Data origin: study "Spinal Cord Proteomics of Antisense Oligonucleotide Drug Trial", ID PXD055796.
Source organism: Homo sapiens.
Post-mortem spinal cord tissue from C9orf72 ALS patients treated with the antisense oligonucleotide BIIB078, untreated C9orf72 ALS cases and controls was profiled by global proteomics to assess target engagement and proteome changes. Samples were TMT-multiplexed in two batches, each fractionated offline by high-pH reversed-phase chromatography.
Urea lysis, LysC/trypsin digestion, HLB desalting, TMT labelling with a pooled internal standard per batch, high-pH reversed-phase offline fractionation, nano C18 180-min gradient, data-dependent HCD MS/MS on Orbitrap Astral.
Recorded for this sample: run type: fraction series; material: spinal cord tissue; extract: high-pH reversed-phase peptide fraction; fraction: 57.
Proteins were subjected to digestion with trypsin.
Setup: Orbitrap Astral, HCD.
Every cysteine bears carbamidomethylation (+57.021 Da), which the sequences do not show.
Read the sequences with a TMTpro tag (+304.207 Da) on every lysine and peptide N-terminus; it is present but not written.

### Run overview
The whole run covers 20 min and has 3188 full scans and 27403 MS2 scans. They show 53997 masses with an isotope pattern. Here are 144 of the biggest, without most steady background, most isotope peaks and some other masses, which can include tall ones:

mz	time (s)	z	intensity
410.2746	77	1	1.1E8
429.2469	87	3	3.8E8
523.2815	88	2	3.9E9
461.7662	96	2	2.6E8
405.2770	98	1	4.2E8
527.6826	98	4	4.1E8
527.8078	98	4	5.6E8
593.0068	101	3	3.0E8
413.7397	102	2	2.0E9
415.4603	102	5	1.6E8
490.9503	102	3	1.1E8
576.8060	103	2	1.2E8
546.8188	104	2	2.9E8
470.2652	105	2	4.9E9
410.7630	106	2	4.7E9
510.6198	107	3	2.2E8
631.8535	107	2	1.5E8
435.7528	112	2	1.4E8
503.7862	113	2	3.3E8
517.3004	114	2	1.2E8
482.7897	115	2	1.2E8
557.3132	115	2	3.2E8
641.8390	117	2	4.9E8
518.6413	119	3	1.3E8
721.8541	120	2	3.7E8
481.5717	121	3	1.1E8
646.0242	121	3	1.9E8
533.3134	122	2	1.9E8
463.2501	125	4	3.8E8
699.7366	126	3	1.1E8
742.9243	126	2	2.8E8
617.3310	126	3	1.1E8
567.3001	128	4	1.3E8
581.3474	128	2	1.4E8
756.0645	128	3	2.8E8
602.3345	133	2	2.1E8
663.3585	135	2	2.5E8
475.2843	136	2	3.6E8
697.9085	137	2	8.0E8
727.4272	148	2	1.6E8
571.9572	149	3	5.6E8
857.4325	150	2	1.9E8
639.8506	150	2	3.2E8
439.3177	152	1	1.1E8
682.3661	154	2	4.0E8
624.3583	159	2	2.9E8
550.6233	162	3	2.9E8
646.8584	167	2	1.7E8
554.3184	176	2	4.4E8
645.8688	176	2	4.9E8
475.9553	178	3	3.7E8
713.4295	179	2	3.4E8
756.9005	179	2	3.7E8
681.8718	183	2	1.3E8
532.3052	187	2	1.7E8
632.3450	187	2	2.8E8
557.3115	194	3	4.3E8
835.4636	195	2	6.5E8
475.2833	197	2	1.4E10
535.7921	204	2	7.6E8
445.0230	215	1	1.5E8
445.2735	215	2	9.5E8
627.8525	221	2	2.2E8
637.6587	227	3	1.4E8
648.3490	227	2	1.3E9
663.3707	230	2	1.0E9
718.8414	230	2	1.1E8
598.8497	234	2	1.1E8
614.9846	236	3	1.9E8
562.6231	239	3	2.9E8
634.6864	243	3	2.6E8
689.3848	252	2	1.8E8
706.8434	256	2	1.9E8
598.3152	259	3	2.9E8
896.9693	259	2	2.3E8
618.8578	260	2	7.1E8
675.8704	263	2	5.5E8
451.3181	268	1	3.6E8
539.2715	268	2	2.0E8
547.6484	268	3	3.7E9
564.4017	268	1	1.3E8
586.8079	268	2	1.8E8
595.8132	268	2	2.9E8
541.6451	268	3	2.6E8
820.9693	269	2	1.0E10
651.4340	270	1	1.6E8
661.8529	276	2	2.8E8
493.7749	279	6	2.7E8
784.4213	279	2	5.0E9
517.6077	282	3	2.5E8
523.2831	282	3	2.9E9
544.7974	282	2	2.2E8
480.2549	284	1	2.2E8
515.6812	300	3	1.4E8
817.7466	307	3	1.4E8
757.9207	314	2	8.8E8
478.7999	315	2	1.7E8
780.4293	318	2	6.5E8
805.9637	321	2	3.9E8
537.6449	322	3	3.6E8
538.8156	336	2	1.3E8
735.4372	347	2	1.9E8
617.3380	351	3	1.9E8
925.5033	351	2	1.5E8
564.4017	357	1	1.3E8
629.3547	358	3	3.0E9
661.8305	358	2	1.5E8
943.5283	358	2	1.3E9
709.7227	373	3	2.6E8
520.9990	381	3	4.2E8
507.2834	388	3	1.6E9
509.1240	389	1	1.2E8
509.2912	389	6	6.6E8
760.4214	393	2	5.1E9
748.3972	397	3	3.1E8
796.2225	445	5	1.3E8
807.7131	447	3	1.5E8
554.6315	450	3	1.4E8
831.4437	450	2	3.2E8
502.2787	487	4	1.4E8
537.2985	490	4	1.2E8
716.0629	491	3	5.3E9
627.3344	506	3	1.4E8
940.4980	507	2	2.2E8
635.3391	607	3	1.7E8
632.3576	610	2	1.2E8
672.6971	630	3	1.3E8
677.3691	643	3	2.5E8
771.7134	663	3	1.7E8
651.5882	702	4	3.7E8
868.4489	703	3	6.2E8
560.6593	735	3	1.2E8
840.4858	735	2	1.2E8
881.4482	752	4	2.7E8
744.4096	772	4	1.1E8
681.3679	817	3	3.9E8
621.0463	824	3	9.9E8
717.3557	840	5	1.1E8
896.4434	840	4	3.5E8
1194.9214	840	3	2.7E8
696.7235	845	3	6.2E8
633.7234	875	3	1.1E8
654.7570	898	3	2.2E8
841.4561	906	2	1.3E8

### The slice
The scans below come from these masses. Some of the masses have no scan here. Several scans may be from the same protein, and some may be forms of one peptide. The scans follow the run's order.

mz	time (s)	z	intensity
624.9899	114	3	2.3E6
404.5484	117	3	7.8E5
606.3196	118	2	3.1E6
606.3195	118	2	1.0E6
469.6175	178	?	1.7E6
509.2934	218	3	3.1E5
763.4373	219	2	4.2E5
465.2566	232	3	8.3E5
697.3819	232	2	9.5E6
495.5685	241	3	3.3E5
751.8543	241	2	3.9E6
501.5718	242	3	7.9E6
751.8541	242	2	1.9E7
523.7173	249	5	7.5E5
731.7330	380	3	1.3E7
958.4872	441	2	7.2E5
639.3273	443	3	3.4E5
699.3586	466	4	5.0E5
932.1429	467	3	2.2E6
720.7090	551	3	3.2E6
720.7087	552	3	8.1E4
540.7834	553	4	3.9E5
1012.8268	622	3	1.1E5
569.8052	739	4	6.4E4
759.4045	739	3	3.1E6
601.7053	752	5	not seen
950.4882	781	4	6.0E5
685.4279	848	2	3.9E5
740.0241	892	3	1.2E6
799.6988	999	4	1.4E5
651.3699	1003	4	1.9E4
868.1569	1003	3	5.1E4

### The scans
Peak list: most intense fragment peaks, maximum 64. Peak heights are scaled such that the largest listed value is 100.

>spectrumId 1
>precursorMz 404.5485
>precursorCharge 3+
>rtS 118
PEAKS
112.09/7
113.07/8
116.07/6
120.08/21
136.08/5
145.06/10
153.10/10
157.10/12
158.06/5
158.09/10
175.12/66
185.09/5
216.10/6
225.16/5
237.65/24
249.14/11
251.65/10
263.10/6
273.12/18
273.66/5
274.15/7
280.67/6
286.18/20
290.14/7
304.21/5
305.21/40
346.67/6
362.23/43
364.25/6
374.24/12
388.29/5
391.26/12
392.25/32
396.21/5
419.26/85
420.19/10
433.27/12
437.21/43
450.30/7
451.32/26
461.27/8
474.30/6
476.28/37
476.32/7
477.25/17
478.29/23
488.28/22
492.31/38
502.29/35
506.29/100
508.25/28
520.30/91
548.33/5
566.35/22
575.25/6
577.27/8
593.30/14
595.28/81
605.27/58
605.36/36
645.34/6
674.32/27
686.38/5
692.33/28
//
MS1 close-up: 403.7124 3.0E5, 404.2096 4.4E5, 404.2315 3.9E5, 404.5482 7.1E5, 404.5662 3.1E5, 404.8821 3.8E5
Interpreted peaks: y1 +R = 175.12; y2 +D = 290.14; y3 +F = 437.21; y4 +A = 508.25; y5 +S = 595.28; y6 +P = 692.33; y6++ = 346.67; b1 +G = 362.23; b2 +G = 419.26; b3 +T = 520.30; y1-NH3 = 158.09; y2-NH3 = 273.12; y3-NH3 = 420.19; y5-H2O = 577.27; y6-H2O = 674.32; b3-H2O = 502.29; b5-H2O = 686.38; a2 = 391.26; a3 = 492.31; internal PS-CO = 157.10; internal PS = 185.09; internal FD = 263.10; immonium R-NH3 = 112.09; immonium F = 120.08; intact tag = 305.21
Proposed peptide: GGTPSAFDR (high)
From: ATP-dependent 6-phosphofructokinase, liver type (PFKL, P17858) (or a close relative)

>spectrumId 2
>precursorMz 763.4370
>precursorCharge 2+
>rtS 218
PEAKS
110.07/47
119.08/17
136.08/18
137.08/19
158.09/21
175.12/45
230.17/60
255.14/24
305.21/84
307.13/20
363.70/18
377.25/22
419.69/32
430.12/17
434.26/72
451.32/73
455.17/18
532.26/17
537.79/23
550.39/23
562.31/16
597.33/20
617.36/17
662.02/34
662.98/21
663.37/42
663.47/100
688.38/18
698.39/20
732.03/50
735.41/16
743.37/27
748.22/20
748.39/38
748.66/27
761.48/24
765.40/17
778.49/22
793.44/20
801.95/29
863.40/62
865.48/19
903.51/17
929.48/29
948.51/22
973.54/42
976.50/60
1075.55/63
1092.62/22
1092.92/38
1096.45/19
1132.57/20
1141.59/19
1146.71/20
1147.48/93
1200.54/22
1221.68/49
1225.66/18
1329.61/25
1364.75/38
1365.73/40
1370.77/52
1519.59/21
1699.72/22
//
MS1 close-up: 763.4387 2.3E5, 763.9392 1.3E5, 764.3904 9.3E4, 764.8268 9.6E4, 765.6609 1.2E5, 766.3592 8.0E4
Interpreted peaks: y1 +K = 451.32; y2 +V = 550.39; y3 +L = 663.47; y4 +D = 778.49; y7 +AQD = 1092.62; b1 +E = 434.26; b4 +AQD = 748.39; b5 +D = 863.40; b6 +L = 976.50; b7 +V = 1075.55; y4-NH3 = 761.48; intact tag = 305.21
Proposed peptide: EAQDDLVK (fairly high)
From: Ezrin (EZR, P15311)

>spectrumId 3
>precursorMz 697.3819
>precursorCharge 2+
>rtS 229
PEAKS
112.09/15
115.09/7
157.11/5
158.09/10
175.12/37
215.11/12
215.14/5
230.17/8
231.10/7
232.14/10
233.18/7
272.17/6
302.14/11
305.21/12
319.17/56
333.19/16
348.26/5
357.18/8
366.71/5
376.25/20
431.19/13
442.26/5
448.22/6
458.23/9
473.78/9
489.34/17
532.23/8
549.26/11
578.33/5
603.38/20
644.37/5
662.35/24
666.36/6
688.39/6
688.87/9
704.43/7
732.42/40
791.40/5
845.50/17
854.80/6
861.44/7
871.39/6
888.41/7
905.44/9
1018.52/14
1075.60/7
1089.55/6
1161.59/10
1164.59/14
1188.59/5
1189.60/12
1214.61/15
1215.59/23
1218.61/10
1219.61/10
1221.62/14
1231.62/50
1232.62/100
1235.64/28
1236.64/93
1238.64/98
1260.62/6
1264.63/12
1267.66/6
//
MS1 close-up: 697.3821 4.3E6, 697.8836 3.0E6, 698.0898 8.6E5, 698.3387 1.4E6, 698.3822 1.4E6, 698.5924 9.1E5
Interpreted peaks: y1 +R = 175.12; y2 +G = 232.14; y3 +S = 319.17; y4 +E = 448.22; y5 +T = 549.26; y6 +I = 662.35; y7 +E = 791.40; y8 +N = 905.44; y9 +L = 1018.52; b1 +A = 376.25; b2 +L = 489.34; b3 +N = 603.38; b4 +E = 732.42; b5 +I = 845.50; b7 +TE = 1075.60; y1-H2O = 157.11; y1-NH3 = 158.09; y2-NH3 = 215.11; y3-NH3 = 302.14; y4-NH3 = 431.19; y5-NH3 = 532.23; y8-NH3 = 888.41; a1 = 348.26; a4 = 704.43; prec-H2O++ = 688.39; prec-NH3++ = 688.87; internal LNE = 357.18; internal NEIT = 458.23; immonium R-NH3 = 112.09; intact tag = 305.21
Proposed peptide: ALNEITESGR (high)
From: Integrin beta-2 (ITGB2, P05107)

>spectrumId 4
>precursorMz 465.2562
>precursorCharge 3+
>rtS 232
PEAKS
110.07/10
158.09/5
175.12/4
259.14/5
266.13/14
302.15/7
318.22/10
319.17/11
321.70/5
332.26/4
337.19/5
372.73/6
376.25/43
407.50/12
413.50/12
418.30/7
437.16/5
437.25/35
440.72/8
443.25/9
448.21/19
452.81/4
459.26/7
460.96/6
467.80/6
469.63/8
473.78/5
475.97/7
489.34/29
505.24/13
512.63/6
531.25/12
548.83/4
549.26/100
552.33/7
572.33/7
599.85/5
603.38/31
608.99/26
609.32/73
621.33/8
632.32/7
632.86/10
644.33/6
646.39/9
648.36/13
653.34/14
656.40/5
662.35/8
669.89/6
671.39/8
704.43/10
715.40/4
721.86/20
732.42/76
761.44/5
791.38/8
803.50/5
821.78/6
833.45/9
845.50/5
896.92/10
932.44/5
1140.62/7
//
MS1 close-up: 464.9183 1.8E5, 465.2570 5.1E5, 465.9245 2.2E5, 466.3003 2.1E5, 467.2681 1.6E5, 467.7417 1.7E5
Same neutral mass as scan 3, in a different charge state and at about the same time. Recurring here: scan 3's b4, b5, y1, y3, y4, y5, y6 and y7.
Interpreted peaks: y1 +R = 175.12; y3 +SG = 319.17; y4 +E = 448.21; y5 +T = 549.26; y6 +I = 662.35; y7 +E = 791.38; b1 +A = 376.25; b2 +L = 489.34; b3 +N = 603.38; b4 +E = 732.42; b5 +I = 845.50; y1-NH3 = 158.09; y3-NH3 = 302.15; y5-H2O = 531.25; y5-H2O++ = 266.13; y6-H2O = 644.33; b4-NH3 = 715.40
Proposed peptide: ALNEITESGR (high)
From: Integrin beta-2 (ITGB2, P05107)

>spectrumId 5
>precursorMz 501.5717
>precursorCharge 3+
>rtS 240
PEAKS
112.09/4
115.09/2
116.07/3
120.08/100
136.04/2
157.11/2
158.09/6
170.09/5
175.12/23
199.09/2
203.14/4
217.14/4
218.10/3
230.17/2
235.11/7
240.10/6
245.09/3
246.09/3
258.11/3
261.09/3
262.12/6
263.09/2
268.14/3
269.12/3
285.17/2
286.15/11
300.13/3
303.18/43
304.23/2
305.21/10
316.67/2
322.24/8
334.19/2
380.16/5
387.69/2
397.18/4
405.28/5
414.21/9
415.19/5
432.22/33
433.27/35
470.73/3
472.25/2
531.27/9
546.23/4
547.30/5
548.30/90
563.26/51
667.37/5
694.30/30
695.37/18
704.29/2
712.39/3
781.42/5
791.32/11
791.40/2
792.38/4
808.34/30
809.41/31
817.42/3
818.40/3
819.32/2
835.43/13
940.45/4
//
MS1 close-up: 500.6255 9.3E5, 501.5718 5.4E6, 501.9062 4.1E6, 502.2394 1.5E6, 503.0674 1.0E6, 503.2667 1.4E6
Interpreted peaks: y1 +R = 175.12; y2 +Q = 303.18; y3 +E = 432.22; y4 +M = 563.26; y5 +M = 694.30; y6 +N = 808.34; b1 +Q = 433.27; b2 +D = 548.30; b3 +F = 695.37; b4 +N = 809.41; b5 +M = 940.45; y1-H2O = 157.11; y1-NH3 = 158.09; y2-H2O = 285.17; y2-NH3 = 286.15; y3-H2O = 414.21; y3-NH3 = 415.19; y4-NH3 = 546.23; y6-NH3 = 791.32; b2-NH3 = 531.27; b4-H2O = 791.40; b4-NH3 = 792.38; a1 = 405.28; a3 = 667.37; a4 = 781.42; internal NM-CO = 218.10; internal EQ-H2O = 240.10; internal NM = 246.09; internal EQ = 258.11; internal ME = 261.09; internal FN = 262.12; immonium R-NH3 = 112.09; immonium F = 120.08; intact tag = 305.21
Proposed peptide: QDFNMMEQR (high)
From: Gamma-adducin (ADD3, Q9UEY8)

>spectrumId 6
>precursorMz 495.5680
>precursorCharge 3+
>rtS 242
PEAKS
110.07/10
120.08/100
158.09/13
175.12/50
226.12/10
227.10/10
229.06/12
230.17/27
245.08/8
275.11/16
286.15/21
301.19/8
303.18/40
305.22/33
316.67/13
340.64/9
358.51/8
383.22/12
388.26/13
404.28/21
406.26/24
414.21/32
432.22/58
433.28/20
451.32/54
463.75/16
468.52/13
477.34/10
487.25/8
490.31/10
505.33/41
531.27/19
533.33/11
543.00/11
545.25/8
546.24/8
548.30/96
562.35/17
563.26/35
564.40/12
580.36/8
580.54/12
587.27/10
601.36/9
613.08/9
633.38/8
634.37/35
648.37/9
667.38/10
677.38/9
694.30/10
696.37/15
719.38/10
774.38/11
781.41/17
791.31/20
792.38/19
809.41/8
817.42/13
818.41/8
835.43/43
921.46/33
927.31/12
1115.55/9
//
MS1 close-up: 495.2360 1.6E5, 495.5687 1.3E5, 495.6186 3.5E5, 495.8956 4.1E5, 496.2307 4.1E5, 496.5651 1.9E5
Interpreted peaks: none
Proposed peptide: unknown

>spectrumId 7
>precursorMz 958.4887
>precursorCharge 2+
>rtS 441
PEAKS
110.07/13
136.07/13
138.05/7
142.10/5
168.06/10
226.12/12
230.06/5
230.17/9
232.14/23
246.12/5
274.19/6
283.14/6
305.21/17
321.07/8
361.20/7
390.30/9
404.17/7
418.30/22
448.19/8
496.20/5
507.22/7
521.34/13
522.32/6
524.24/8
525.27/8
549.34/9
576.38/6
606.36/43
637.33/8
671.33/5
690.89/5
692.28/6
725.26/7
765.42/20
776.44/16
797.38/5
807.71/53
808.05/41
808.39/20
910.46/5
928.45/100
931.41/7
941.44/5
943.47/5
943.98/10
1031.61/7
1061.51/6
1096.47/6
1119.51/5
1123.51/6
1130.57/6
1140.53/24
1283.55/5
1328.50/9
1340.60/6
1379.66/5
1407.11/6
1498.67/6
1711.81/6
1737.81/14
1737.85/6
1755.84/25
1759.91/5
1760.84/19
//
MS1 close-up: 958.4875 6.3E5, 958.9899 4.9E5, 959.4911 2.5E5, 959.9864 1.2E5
Interpreted peaks: y2 +GR = 232.14; y4 +YE = 524.24; y5 +L = 637.33; y8 +YGA = 928.45; y10 +PD = 1140.53; y12 +AE = 1340.60; y14 +GT = 1498.67; b1 +I = 418.30; b5 = 776.44; y4-NH3 = 507.22; y10-NH3 = 1123.51; a1 = 390.30; immonium Y = 136.07; intact tag = 305.21
Proposed peptide: IGTAEPDYGALYEGR (high)
From: 1-phosphatidylinositol 4,5-bisphosphate phosphodiesterase gamma-1 (PLCG1, P19174)

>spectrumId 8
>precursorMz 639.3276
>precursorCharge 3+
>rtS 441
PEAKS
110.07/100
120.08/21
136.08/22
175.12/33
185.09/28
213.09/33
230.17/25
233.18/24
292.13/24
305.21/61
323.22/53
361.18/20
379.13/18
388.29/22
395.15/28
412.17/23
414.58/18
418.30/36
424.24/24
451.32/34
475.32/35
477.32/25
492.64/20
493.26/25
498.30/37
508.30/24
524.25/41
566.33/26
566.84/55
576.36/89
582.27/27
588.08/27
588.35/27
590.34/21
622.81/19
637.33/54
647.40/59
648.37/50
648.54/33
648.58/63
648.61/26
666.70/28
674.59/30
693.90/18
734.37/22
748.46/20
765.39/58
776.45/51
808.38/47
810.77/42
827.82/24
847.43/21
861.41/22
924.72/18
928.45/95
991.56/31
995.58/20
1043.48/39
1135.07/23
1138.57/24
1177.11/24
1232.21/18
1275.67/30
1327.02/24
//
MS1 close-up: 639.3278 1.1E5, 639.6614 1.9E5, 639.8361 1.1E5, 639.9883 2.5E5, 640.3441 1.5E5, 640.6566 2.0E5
The same neutral mass as scan 7, at another charge and at about the same time. Shared peaks include that scan's b1, b5, y4, y5 and y8.
Interpreted peaks: y1 +R = 175.12; y3 +EG = 361.18; y4 +Y = 524.25; y5 +L = 637.33; y7 +GA = 765.39; y8 +Y = 928.45; y9 +D = 1043.48; b1 +I = 418.30; b2 +G = 475.32; b3 +T = 576.36; b4 +A = 647.40; b5 +E = 776.45; internal YGA = 292.13; immonium Y = 136.08; intact tag = 305.21
Proposed peptide: IGTAEPDYGALYEGR (high)
From: 1-phosphatidylinositol 4,5-bisphosphate phosphodiesterase gamma-1 (PLCG1, P19174)

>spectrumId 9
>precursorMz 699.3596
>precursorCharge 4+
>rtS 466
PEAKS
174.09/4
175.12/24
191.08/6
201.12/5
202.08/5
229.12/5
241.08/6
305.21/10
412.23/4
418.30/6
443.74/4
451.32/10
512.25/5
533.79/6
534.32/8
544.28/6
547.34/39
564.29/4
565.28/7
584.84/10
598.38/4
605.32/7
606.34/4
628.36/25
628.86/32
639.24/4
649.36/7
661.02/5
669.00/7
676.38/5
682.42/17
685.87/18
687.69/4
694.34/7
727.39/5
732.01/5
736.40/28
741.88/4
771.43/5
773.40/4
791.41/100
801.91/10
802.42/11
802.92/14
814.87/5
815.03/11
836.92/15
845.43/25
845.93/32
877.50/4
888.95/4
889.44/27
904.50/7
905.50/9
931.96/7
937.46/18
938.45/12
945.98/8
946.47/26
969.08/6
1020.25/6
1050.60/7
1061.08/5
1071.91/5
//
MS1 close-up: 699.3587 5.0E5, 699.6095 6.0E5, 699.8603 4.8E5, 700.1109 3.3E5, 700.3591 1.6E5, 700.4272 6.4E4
Interpreted peaks: y1 +R = 175.12; y6 = 682.42; y10++ = 534.32; y11++ +T = 584.84; y12++ +S = 628.36; y13++ +N[+0.9840] = 685.87; y14++ +T = 736.40; y15++ +M = 801.91; y16++ +S = 845.43; y17++ +S = 888.95; y18++ +N = 945.98; b1 +L = 418.30; b2 +E = 547.34; b3 +E = 676.38; b4 +D = 791.41; b5 +I = 904.50; y10-NH3 = 1050.60; y14-H2O++ = 727.39; y16-NH3++ = 836.92; y18-NH3++ = 937.46; b4-H2O = 773.40; internal NS-CO = 174.09; internal VT = 201.12; internal NS = 202.08; internal ASRP = 412.23; intact tag = 305.21; y12++ 13C = 628.86; y15++ 13C = 802.42; y15++ 13C2 = 802.92; y16++ 13C = 845.93
Proposed peptide: LEEDINSSMTN[+0.9840]STAASRPPVTLR (high)
From: Poly(rC)-binding protein 1 (PCBP1, Q15365)

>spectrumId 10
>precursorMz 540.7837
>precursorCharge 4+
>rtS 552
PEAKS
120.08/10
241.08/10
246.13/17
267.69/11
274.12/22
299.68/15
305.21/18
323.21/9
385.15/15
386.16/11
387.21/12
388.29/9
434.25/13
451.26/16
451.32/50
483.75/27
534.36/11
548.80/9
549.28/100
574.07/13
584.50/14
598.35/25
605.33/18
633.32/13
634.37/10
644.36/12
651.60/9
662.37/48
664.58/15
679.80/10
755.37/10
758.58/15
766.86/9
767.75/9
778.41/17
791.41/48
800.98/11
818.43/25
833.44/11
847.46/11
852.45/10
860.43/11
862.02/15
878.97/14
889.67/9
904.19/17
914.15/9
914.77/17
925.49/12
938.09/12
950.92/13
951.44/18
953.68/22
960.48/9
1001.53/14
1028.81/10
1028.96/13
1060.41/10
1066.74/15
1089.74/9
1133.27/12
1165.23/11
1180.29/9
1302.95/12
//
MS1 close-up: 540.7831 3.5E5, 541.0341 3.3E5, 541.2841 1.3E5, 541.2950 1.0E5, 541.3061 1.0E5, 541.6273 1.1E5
Interpreted peaks: y1 +K = 451.32; y2 +M[+15.9949] = 598.35; y2++ = 299.68; y6++ = 548.80; b1 +E = 434.25; b2 +D = 549.28; b3 +L = 662.37; b4 +E = 791.41; b5 +C = 951.44; y2-CH4SO = 534.36; y5-NH3++ = 483.75; b3-H2O = 644.36; a3 = 634.37; internal QEQ = 386.16; intact tag = 305.21
Proposed peptide: EDLECLIQEQM[+15.9949]K (high)
From: Gamma-adducin (ADD3, Q9UEY8)

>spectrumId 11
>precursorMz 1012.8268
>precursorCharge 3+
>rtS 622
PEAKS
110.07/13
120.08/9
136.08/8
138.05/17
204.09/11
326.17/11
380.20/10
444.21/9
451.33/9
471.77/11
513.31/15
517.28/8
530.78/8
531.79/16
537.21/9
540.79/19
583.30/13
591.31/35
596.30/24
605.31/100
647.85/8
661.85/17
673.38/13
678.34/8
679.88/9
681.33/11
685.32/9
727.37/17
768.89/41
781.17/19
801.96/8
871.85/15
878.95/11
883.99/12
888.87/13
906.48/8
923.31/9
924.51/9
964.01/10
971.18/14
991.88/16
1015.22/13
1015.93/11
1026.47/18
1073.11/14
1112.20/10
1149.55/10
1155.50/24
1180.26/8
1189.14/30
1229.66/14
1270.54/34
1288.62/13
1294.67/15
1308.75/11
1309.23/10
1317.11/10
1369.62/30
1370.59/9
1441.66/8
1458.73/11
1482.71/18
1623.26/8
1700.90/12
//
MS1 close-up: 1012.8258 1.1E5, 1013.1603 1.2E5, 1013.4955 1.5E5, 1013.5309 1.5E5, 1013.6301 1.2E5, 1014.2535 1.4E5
Interpreted peaks: y5 = 517.28; y9 = 1026.47; y10 +E = 1155.50; y11 +D = 1270.54; y12 +V = 1369.62; y12++ = 685.32; y13 +L = 1482.71; b2 +HA = 513.31; b7++ = 540.79; b8++ +E = 605.31; b9++ +I = 661.85; b10++ +M = 727.37; b13++ +TLV = 883.99; b7-H2O++ = 531.79; b8-H2O++ = 596.30; b11-H2O++ = 768.89; immonium H = 110.07; immonium Y = 136.08
Proposed peptide: HAHLTDTEIMTLVDETNMYEGVGR (fairly high)
From: Prefoldin subunit 1 (PFDN1, O60925)

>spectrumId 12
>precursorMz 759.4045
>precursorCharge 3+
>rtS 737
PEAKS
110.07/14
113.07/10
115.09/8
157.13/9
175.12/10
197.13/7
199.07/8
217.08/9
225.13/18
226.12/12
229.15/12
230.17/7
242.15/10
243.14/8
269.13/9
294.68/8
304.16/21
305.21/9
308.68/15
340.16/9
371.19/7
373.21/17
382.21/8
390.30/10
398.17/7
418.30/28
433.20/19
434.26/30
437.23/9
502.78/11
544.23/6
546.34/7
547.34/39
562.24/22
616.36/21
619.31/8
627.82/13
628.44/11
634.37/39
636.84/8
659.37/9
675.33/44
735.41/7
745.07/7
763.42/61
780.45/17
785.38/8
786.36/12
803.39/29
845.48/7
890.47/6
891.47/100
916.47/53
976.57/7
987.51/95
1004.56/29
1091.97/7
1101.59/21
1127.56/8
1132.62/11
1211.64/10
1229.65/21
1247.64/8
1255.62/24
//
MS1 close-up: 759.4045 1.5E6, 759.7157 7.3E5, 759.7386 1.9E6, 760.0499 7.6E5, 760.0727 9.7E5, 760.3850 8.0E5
Interpreted peaks: y1 +R = 175.12; y2 +E = 304.16; y3 +E = 433.20; y4 +E = 562.24; y5 +L = 675.33; y6 +Q = 803.39; y7 +L = 916.47; y8 +A = 987.51; b1 +E = 434.26; b2 +L = 547.34; b3 +S = 634.37; b4 +E = 763.42; b5 +Q = 891.47; b6 +I = 1004.56; b7 +Q = 1132.62; y4-H2O = 544.23; y6-H2O = 785.38; y6-NH3 = 786.36; y9-NH3 = 1127.56; y10-NH3 = 1255.62; y10-H2O++ = 627.82; b3-H2O = 616.36; a4 = 735.41; a6 = 976.57; internal SE-H2O = 199.07; internal SE = 217.08; internal QI = 242.15; internal EQI = 371.19; intact tag = 305.21
Proposed peptide: ELSEQIQR[+0.9840]ALQLEEER (fairly high)
From: Ezrin (EZR, P15311)

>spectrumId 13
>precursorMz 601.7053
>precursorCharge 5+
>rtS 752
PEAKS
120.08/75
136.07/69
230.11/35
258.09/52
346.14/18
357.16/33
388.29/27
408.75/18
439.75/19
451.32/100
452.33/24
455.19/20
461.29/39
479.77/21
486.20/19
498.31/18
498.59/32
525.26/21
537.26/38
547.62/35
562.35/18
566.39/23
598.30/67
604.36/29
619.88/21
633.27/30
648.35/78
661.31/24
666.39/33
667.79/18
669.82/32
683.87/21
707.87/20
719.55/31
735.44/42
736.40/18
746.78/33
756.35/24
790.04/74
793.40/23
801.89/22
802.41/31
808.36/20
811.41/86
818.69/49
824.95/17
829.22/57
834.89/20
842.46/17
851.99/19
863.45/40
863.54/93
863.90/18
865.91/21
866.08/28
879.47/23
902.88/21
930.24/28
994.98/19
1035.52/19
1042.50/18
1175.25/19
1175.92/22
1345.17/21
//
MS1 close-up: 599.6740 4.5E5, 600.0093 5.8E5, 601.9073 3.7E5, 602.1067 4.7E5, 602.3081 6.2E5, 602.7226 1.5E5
Interpreted peaks: y1 +K = 451.32; y4 +FDE = 842.46; b3 +EVD = 648.35; b4 +Y = 811.41; y2-H2O = 562.35; b4-H2O = 793.40; b6-H2O = 1035.52; prec-NH3^5 = 598.30; internal PCV = 357.16; internal PCVE = 486.20; internal PCVEF = 633.27; immonium F = 120.08; immonium Y = 136.07
Proposed peptide: EVDYLETQNPALPCVEFDEK (low)
From: Olfactomedin-like protein 3 (OLFML3, Q9NRN5), if the peptide is right

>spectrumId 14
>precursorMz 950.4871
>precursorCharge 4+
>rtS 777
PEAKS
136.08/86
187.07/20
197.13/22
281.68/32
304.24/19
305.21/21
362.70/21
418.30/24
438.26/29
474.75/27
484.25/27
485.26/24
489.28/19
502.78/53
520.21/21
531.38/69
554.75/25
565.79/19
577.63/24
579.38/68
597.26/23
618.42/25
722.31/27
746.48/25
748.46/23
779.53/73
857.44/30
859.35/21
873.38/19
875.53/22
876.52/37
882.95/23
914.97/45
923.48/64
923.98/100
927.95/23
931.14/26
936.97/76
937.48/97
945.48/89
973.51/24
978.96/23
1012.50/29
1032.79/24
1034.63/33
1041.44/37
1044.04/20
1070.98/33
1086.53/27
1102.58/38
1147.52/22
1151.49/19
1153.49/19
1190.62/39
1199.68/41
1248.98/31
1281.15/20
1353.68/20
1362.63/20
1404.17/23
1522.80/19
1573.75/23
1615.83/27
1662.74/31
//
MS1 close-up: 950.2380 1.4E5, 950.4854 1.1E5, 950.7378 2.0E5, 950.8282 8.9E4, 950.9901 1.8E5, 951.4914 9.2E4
Interpreted peaks: y2 +QK = 579.38; b1 +L = 418.30; b2 +L = 531.38; b3 +S = 618.42; b4 +Q = 746.48; b5 +E = 875.53; b8 +EGE = 1190.62; b9 +Y = 1353.68; y2-NH3++ = 281.68; immonium Y = 136.08; intact tag = 305.21
Proposed peptide: LLSQEEGEYFNVPVPPEGSEAN[+0.9840]EELRQK via the M+1 peak (low); LLSQEEGEYFN[+0.9840]VPVPPEGSEANEELRQK via the M+1 peak (very low)
From: Protein kinase C beta type (PRKCB, P05771), if the peptide is right

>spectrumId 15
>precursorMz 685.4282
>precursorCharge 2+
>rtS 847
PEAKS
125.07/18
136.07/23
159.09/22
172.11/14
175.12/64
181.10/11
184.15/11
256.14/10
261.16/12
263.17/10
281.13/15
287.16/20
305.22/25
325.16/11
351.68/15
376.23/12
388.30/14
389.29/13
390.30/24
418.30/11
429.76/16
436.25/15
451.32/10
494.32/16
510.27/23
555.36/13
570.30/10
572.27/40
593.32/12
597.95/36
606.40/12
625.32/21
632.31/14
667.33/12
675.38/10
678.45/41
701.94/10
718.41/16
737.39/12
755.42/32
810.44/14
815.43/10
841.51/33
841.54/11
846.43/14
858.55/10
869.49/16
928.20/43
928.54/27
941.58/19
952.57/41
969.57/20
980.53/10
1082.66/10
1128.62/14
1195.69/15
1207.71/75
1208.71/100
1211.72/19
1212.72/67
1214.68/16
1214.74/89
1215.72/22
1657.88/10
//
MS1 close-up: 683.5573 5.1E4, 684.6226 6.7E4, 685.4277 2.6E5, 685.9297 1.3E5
Interpreted peaks: y1 +R = 175.12; y7 = 952.57; b1 +L = 418.30; b3 +FL = 678.45; b4 +Y = 841.51; b5 +Q = 969.57; b6 +I = 1082.66; y5-NH3 = 675.38; a1 = 390.30; immonium Y = 136.07
Proposed peptide: LFLYQILR (high)
From: Cyclin-dependent kinase 17 (CDK17, Q00537)

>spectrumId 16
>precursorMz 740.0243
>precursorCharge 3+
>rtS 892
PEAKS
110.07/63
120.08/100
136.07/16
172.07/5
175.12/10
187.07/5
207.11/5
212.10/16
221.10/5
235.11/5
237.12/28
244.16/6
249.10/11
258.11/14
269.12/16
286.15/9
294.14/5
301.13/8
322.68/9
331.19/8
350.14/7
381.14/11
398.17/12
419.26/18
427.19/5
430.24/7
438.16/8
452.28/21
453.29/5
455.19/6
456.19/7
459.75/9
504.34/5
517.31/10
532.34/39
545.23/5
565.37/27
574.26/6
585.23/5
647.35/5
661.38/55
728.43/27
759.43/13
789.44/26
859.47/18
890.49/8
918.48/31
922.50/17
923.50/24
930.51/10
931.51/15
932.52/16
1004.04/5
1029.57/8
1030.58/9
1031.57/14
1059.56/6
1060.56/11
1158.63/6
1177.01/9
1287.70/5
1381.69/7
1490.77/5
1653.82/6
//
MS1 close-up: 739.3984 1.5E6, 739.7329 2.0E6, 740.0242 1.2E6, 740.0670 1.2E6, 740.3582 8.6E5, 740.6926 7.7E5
Interpreted peaks: y2 +FA = 237.12; b1 +N = 419.26; b2 +L = 532.34; b3 +E = 661.38; b4 +Q = 789.44; b5 +E = 918.48; b6 +I = 1031.57; a2 = 504.34; internal GPN = 269.12; internal SFD = 350.14; internal PNGE = 398.17; internal PNGEF = 545.23; immonium F = 120.08
Proposed peptide: NLEQEISFDFGPNGEFA (fairly high)
From: Glucosidase 2 subunit beta (PRKCSH, P14314)

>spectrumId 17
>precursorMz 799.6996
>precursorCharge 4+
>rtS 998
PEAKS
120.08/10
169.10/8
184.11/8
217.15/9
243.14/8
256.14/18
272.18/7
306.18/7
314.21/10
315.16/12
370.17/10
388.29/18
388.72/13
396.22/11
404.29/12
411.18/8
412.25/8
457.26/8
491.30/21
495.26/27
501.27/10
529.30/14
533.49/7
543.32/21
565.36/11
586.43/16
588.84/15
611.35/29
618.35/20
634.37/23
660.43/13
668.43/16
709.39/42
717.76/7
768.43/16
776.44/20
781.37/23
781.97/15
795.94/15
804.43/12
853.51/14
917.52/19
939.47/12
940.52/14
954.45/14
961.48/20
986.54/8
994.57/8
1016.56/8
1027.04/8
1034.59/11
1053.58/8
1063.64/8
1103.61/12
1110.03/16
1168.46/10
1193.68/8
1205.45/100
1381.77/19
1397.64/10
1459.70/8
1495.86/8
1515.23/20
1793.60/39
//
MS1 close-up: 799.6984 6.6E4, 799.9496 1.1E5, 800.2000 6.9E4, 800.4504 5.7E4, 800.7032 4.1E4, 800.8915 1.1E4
Interpreted peaks: y2 +CK = 611.35; y2++ = 306.18; b3 +QAN = 618.35; b4 +W = 804.43; b5 +L = 917.52; b7 +SV = 1103.61; y16-H2O++ = 994.57; b6-H2O = 986.54
Proposed peptide: QANWLSVSNIIQ[+0.9840]LGGTIIGSARCK (very low); QANWLSVSNIIQLGGTIIGSARCK via the M+1 peak (very low); QANWLSVSN[+0.9840]IIQLGGTIIGSARCK (very low)
Deamidation and a 13C precursor both add about 1 Da.
From: ATP-dependent 6-phosphofructokinase, liver type (PFKL, P17858), if the peptide is right

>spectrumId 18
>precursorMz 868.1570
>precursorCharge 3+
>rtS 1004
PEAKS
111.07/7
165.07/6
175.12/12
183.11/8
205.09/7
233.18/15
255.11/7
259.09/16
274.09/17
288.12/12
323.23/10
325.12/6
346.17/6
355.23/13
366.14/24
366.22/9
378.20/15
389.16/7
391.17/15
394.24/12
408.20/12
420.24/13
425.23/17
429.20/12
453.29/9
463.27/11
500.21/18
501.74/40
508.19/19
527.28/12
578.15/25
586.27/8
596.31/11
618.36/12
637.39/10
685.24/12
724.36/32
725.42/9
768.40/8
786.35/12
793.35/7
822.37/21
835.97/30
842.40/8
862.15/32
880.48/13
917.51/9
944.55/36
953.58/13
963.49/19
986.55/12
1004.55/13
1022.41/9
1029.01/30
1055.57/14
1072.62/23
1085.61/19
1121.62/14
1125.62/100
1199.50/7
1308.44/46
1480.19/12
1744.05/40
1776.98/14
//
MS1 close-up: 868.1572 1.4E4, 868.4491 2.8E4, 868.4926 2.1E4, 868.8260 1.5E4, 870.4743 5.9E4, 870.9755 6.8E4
Interpreted peaks: y10 = 944.55; y11 +Q = 1072.62; y21++ = 1085.61; b3 +QAN = 618.36; b5 +WL = 917.51; b6 +S = 1004.55; b6-H2O = 986.55; prec-H2O+++ = 862.15
Proposed peptide: QANWLSVSNIIQLGGTIIGSAR (fairly high)
From: ATP-dependent 6-phosphofructokinase, liver type (PFKL, P17858)

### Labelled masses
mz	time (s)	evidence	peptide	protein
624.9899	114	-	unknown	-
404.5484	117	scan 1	GGTPSAFDR	PFKL (or a close relative)
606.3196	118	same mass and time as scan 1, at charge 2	GGTPSAFDR	PFKL (or a close relative)
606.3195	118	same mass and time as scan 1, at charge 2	GGTPSAFDR	PFKL (or a close relative)
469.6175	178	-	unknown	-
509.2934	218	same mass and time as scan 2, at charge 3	EAQDDLVK	EZR
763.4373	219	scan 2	EAQDDLVK	EZR
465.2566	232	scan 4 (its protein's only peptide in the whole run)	ALNEITESGR	ITGB2 (rests on one peptide)
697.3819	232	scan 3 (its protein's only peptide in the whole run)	ALNEITESGR	ITGB2 (rests on one peptide)
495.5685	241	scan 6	unknown	-
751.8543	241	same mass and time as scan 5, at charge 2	QDFNMMEQR	ADD3
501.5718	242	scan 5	QDFNMMEQR	ADD3
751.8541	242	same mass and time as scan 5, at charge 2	QDFNMMEQR	ADD3
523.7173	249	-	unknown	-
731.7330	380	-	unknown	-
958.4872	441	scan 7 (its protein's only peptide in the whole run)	IGTAEPDYGALYEGR	PLCG1 (rests on one peptide)
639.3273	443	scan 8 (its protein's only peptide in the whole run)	IGTAEPDYGALYEGR	PLCG1 (rests on one peptide)
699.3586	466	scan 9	LEEDINSSMTN[+0.9840]STAASRPPVTLR	PCBP1
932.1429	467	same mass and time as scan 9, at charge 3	LEEDINSSMTN[+0.9840]STAASRPPVTLR	PCBP1
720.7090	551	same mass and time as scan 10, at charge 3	EDLECLIQEQM[+15.9949]K	ADD3
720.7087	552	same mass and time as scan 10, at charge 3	EDLECLIQEQM[+15.9949]K	ADD3
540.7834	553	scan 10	EDLECLIQEQM[+15.9949]K	ADD3
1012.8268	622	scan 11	HAHLTDTEIMTLVDETNMYEGVGR	PFDN1
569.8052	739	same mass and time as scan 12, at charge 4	ELSEQIQR[+0.9840]ALQLEEER	EZR
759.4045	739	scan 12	ELSEQIQR[+0.9840]ALQLEEER	EZR
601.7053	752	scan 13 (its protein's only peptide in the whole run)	EVDYLETQNPALPCVEFDEK (uncertain)	OLFML3, if the peptide is right (rests on one peptide)
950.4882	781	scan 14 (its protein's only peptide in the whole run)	LLSQEEGEYFNVPVPPEGSEAN[+0.9840]EELRQK via the M+1 peak (uncertain)	PRKCB, if the peptide is right (rests on one peptide)
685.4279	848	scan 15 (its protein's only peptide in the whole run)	LFLYQILR	CDK17 (rests on one peptide)
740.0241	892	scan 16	NLEQEISFDFGPNGEFA	PRKCSH
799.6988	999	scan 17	QANWLSVSNIIQ[+0.9840]LGGTIIGSARCK (only a guess)	PFKL, if the peptide is right
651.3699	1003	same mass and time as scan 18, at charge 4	QANWLSVSNIIQLGGTIIGSAR	PFKL
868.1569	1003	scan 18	QANWLSVSNIIQLGGTIIGSAR	PFKL

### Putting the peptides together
- Scans 1 and 18: 2 peptides of ATP-dependent 6-phosphofructokinase, liver type (PFKL, P17858). These scans cover residues 67-88 and 302-310 of its 780 residues. 1 of the peptides could also come from a close relative. Scan 17 may belong here too.
- Scans 2 and 12: 2 peptides of Ezrin (EZR, P15311). These scans cover residues 364-379 and 451-458 of its 586 residues.
- Scans 5 and 10: 2 peptides of Gamma-adducin (ADD3, Q9UEY8). These scans cover residues 47-55 and 69-80 of its 706 residues.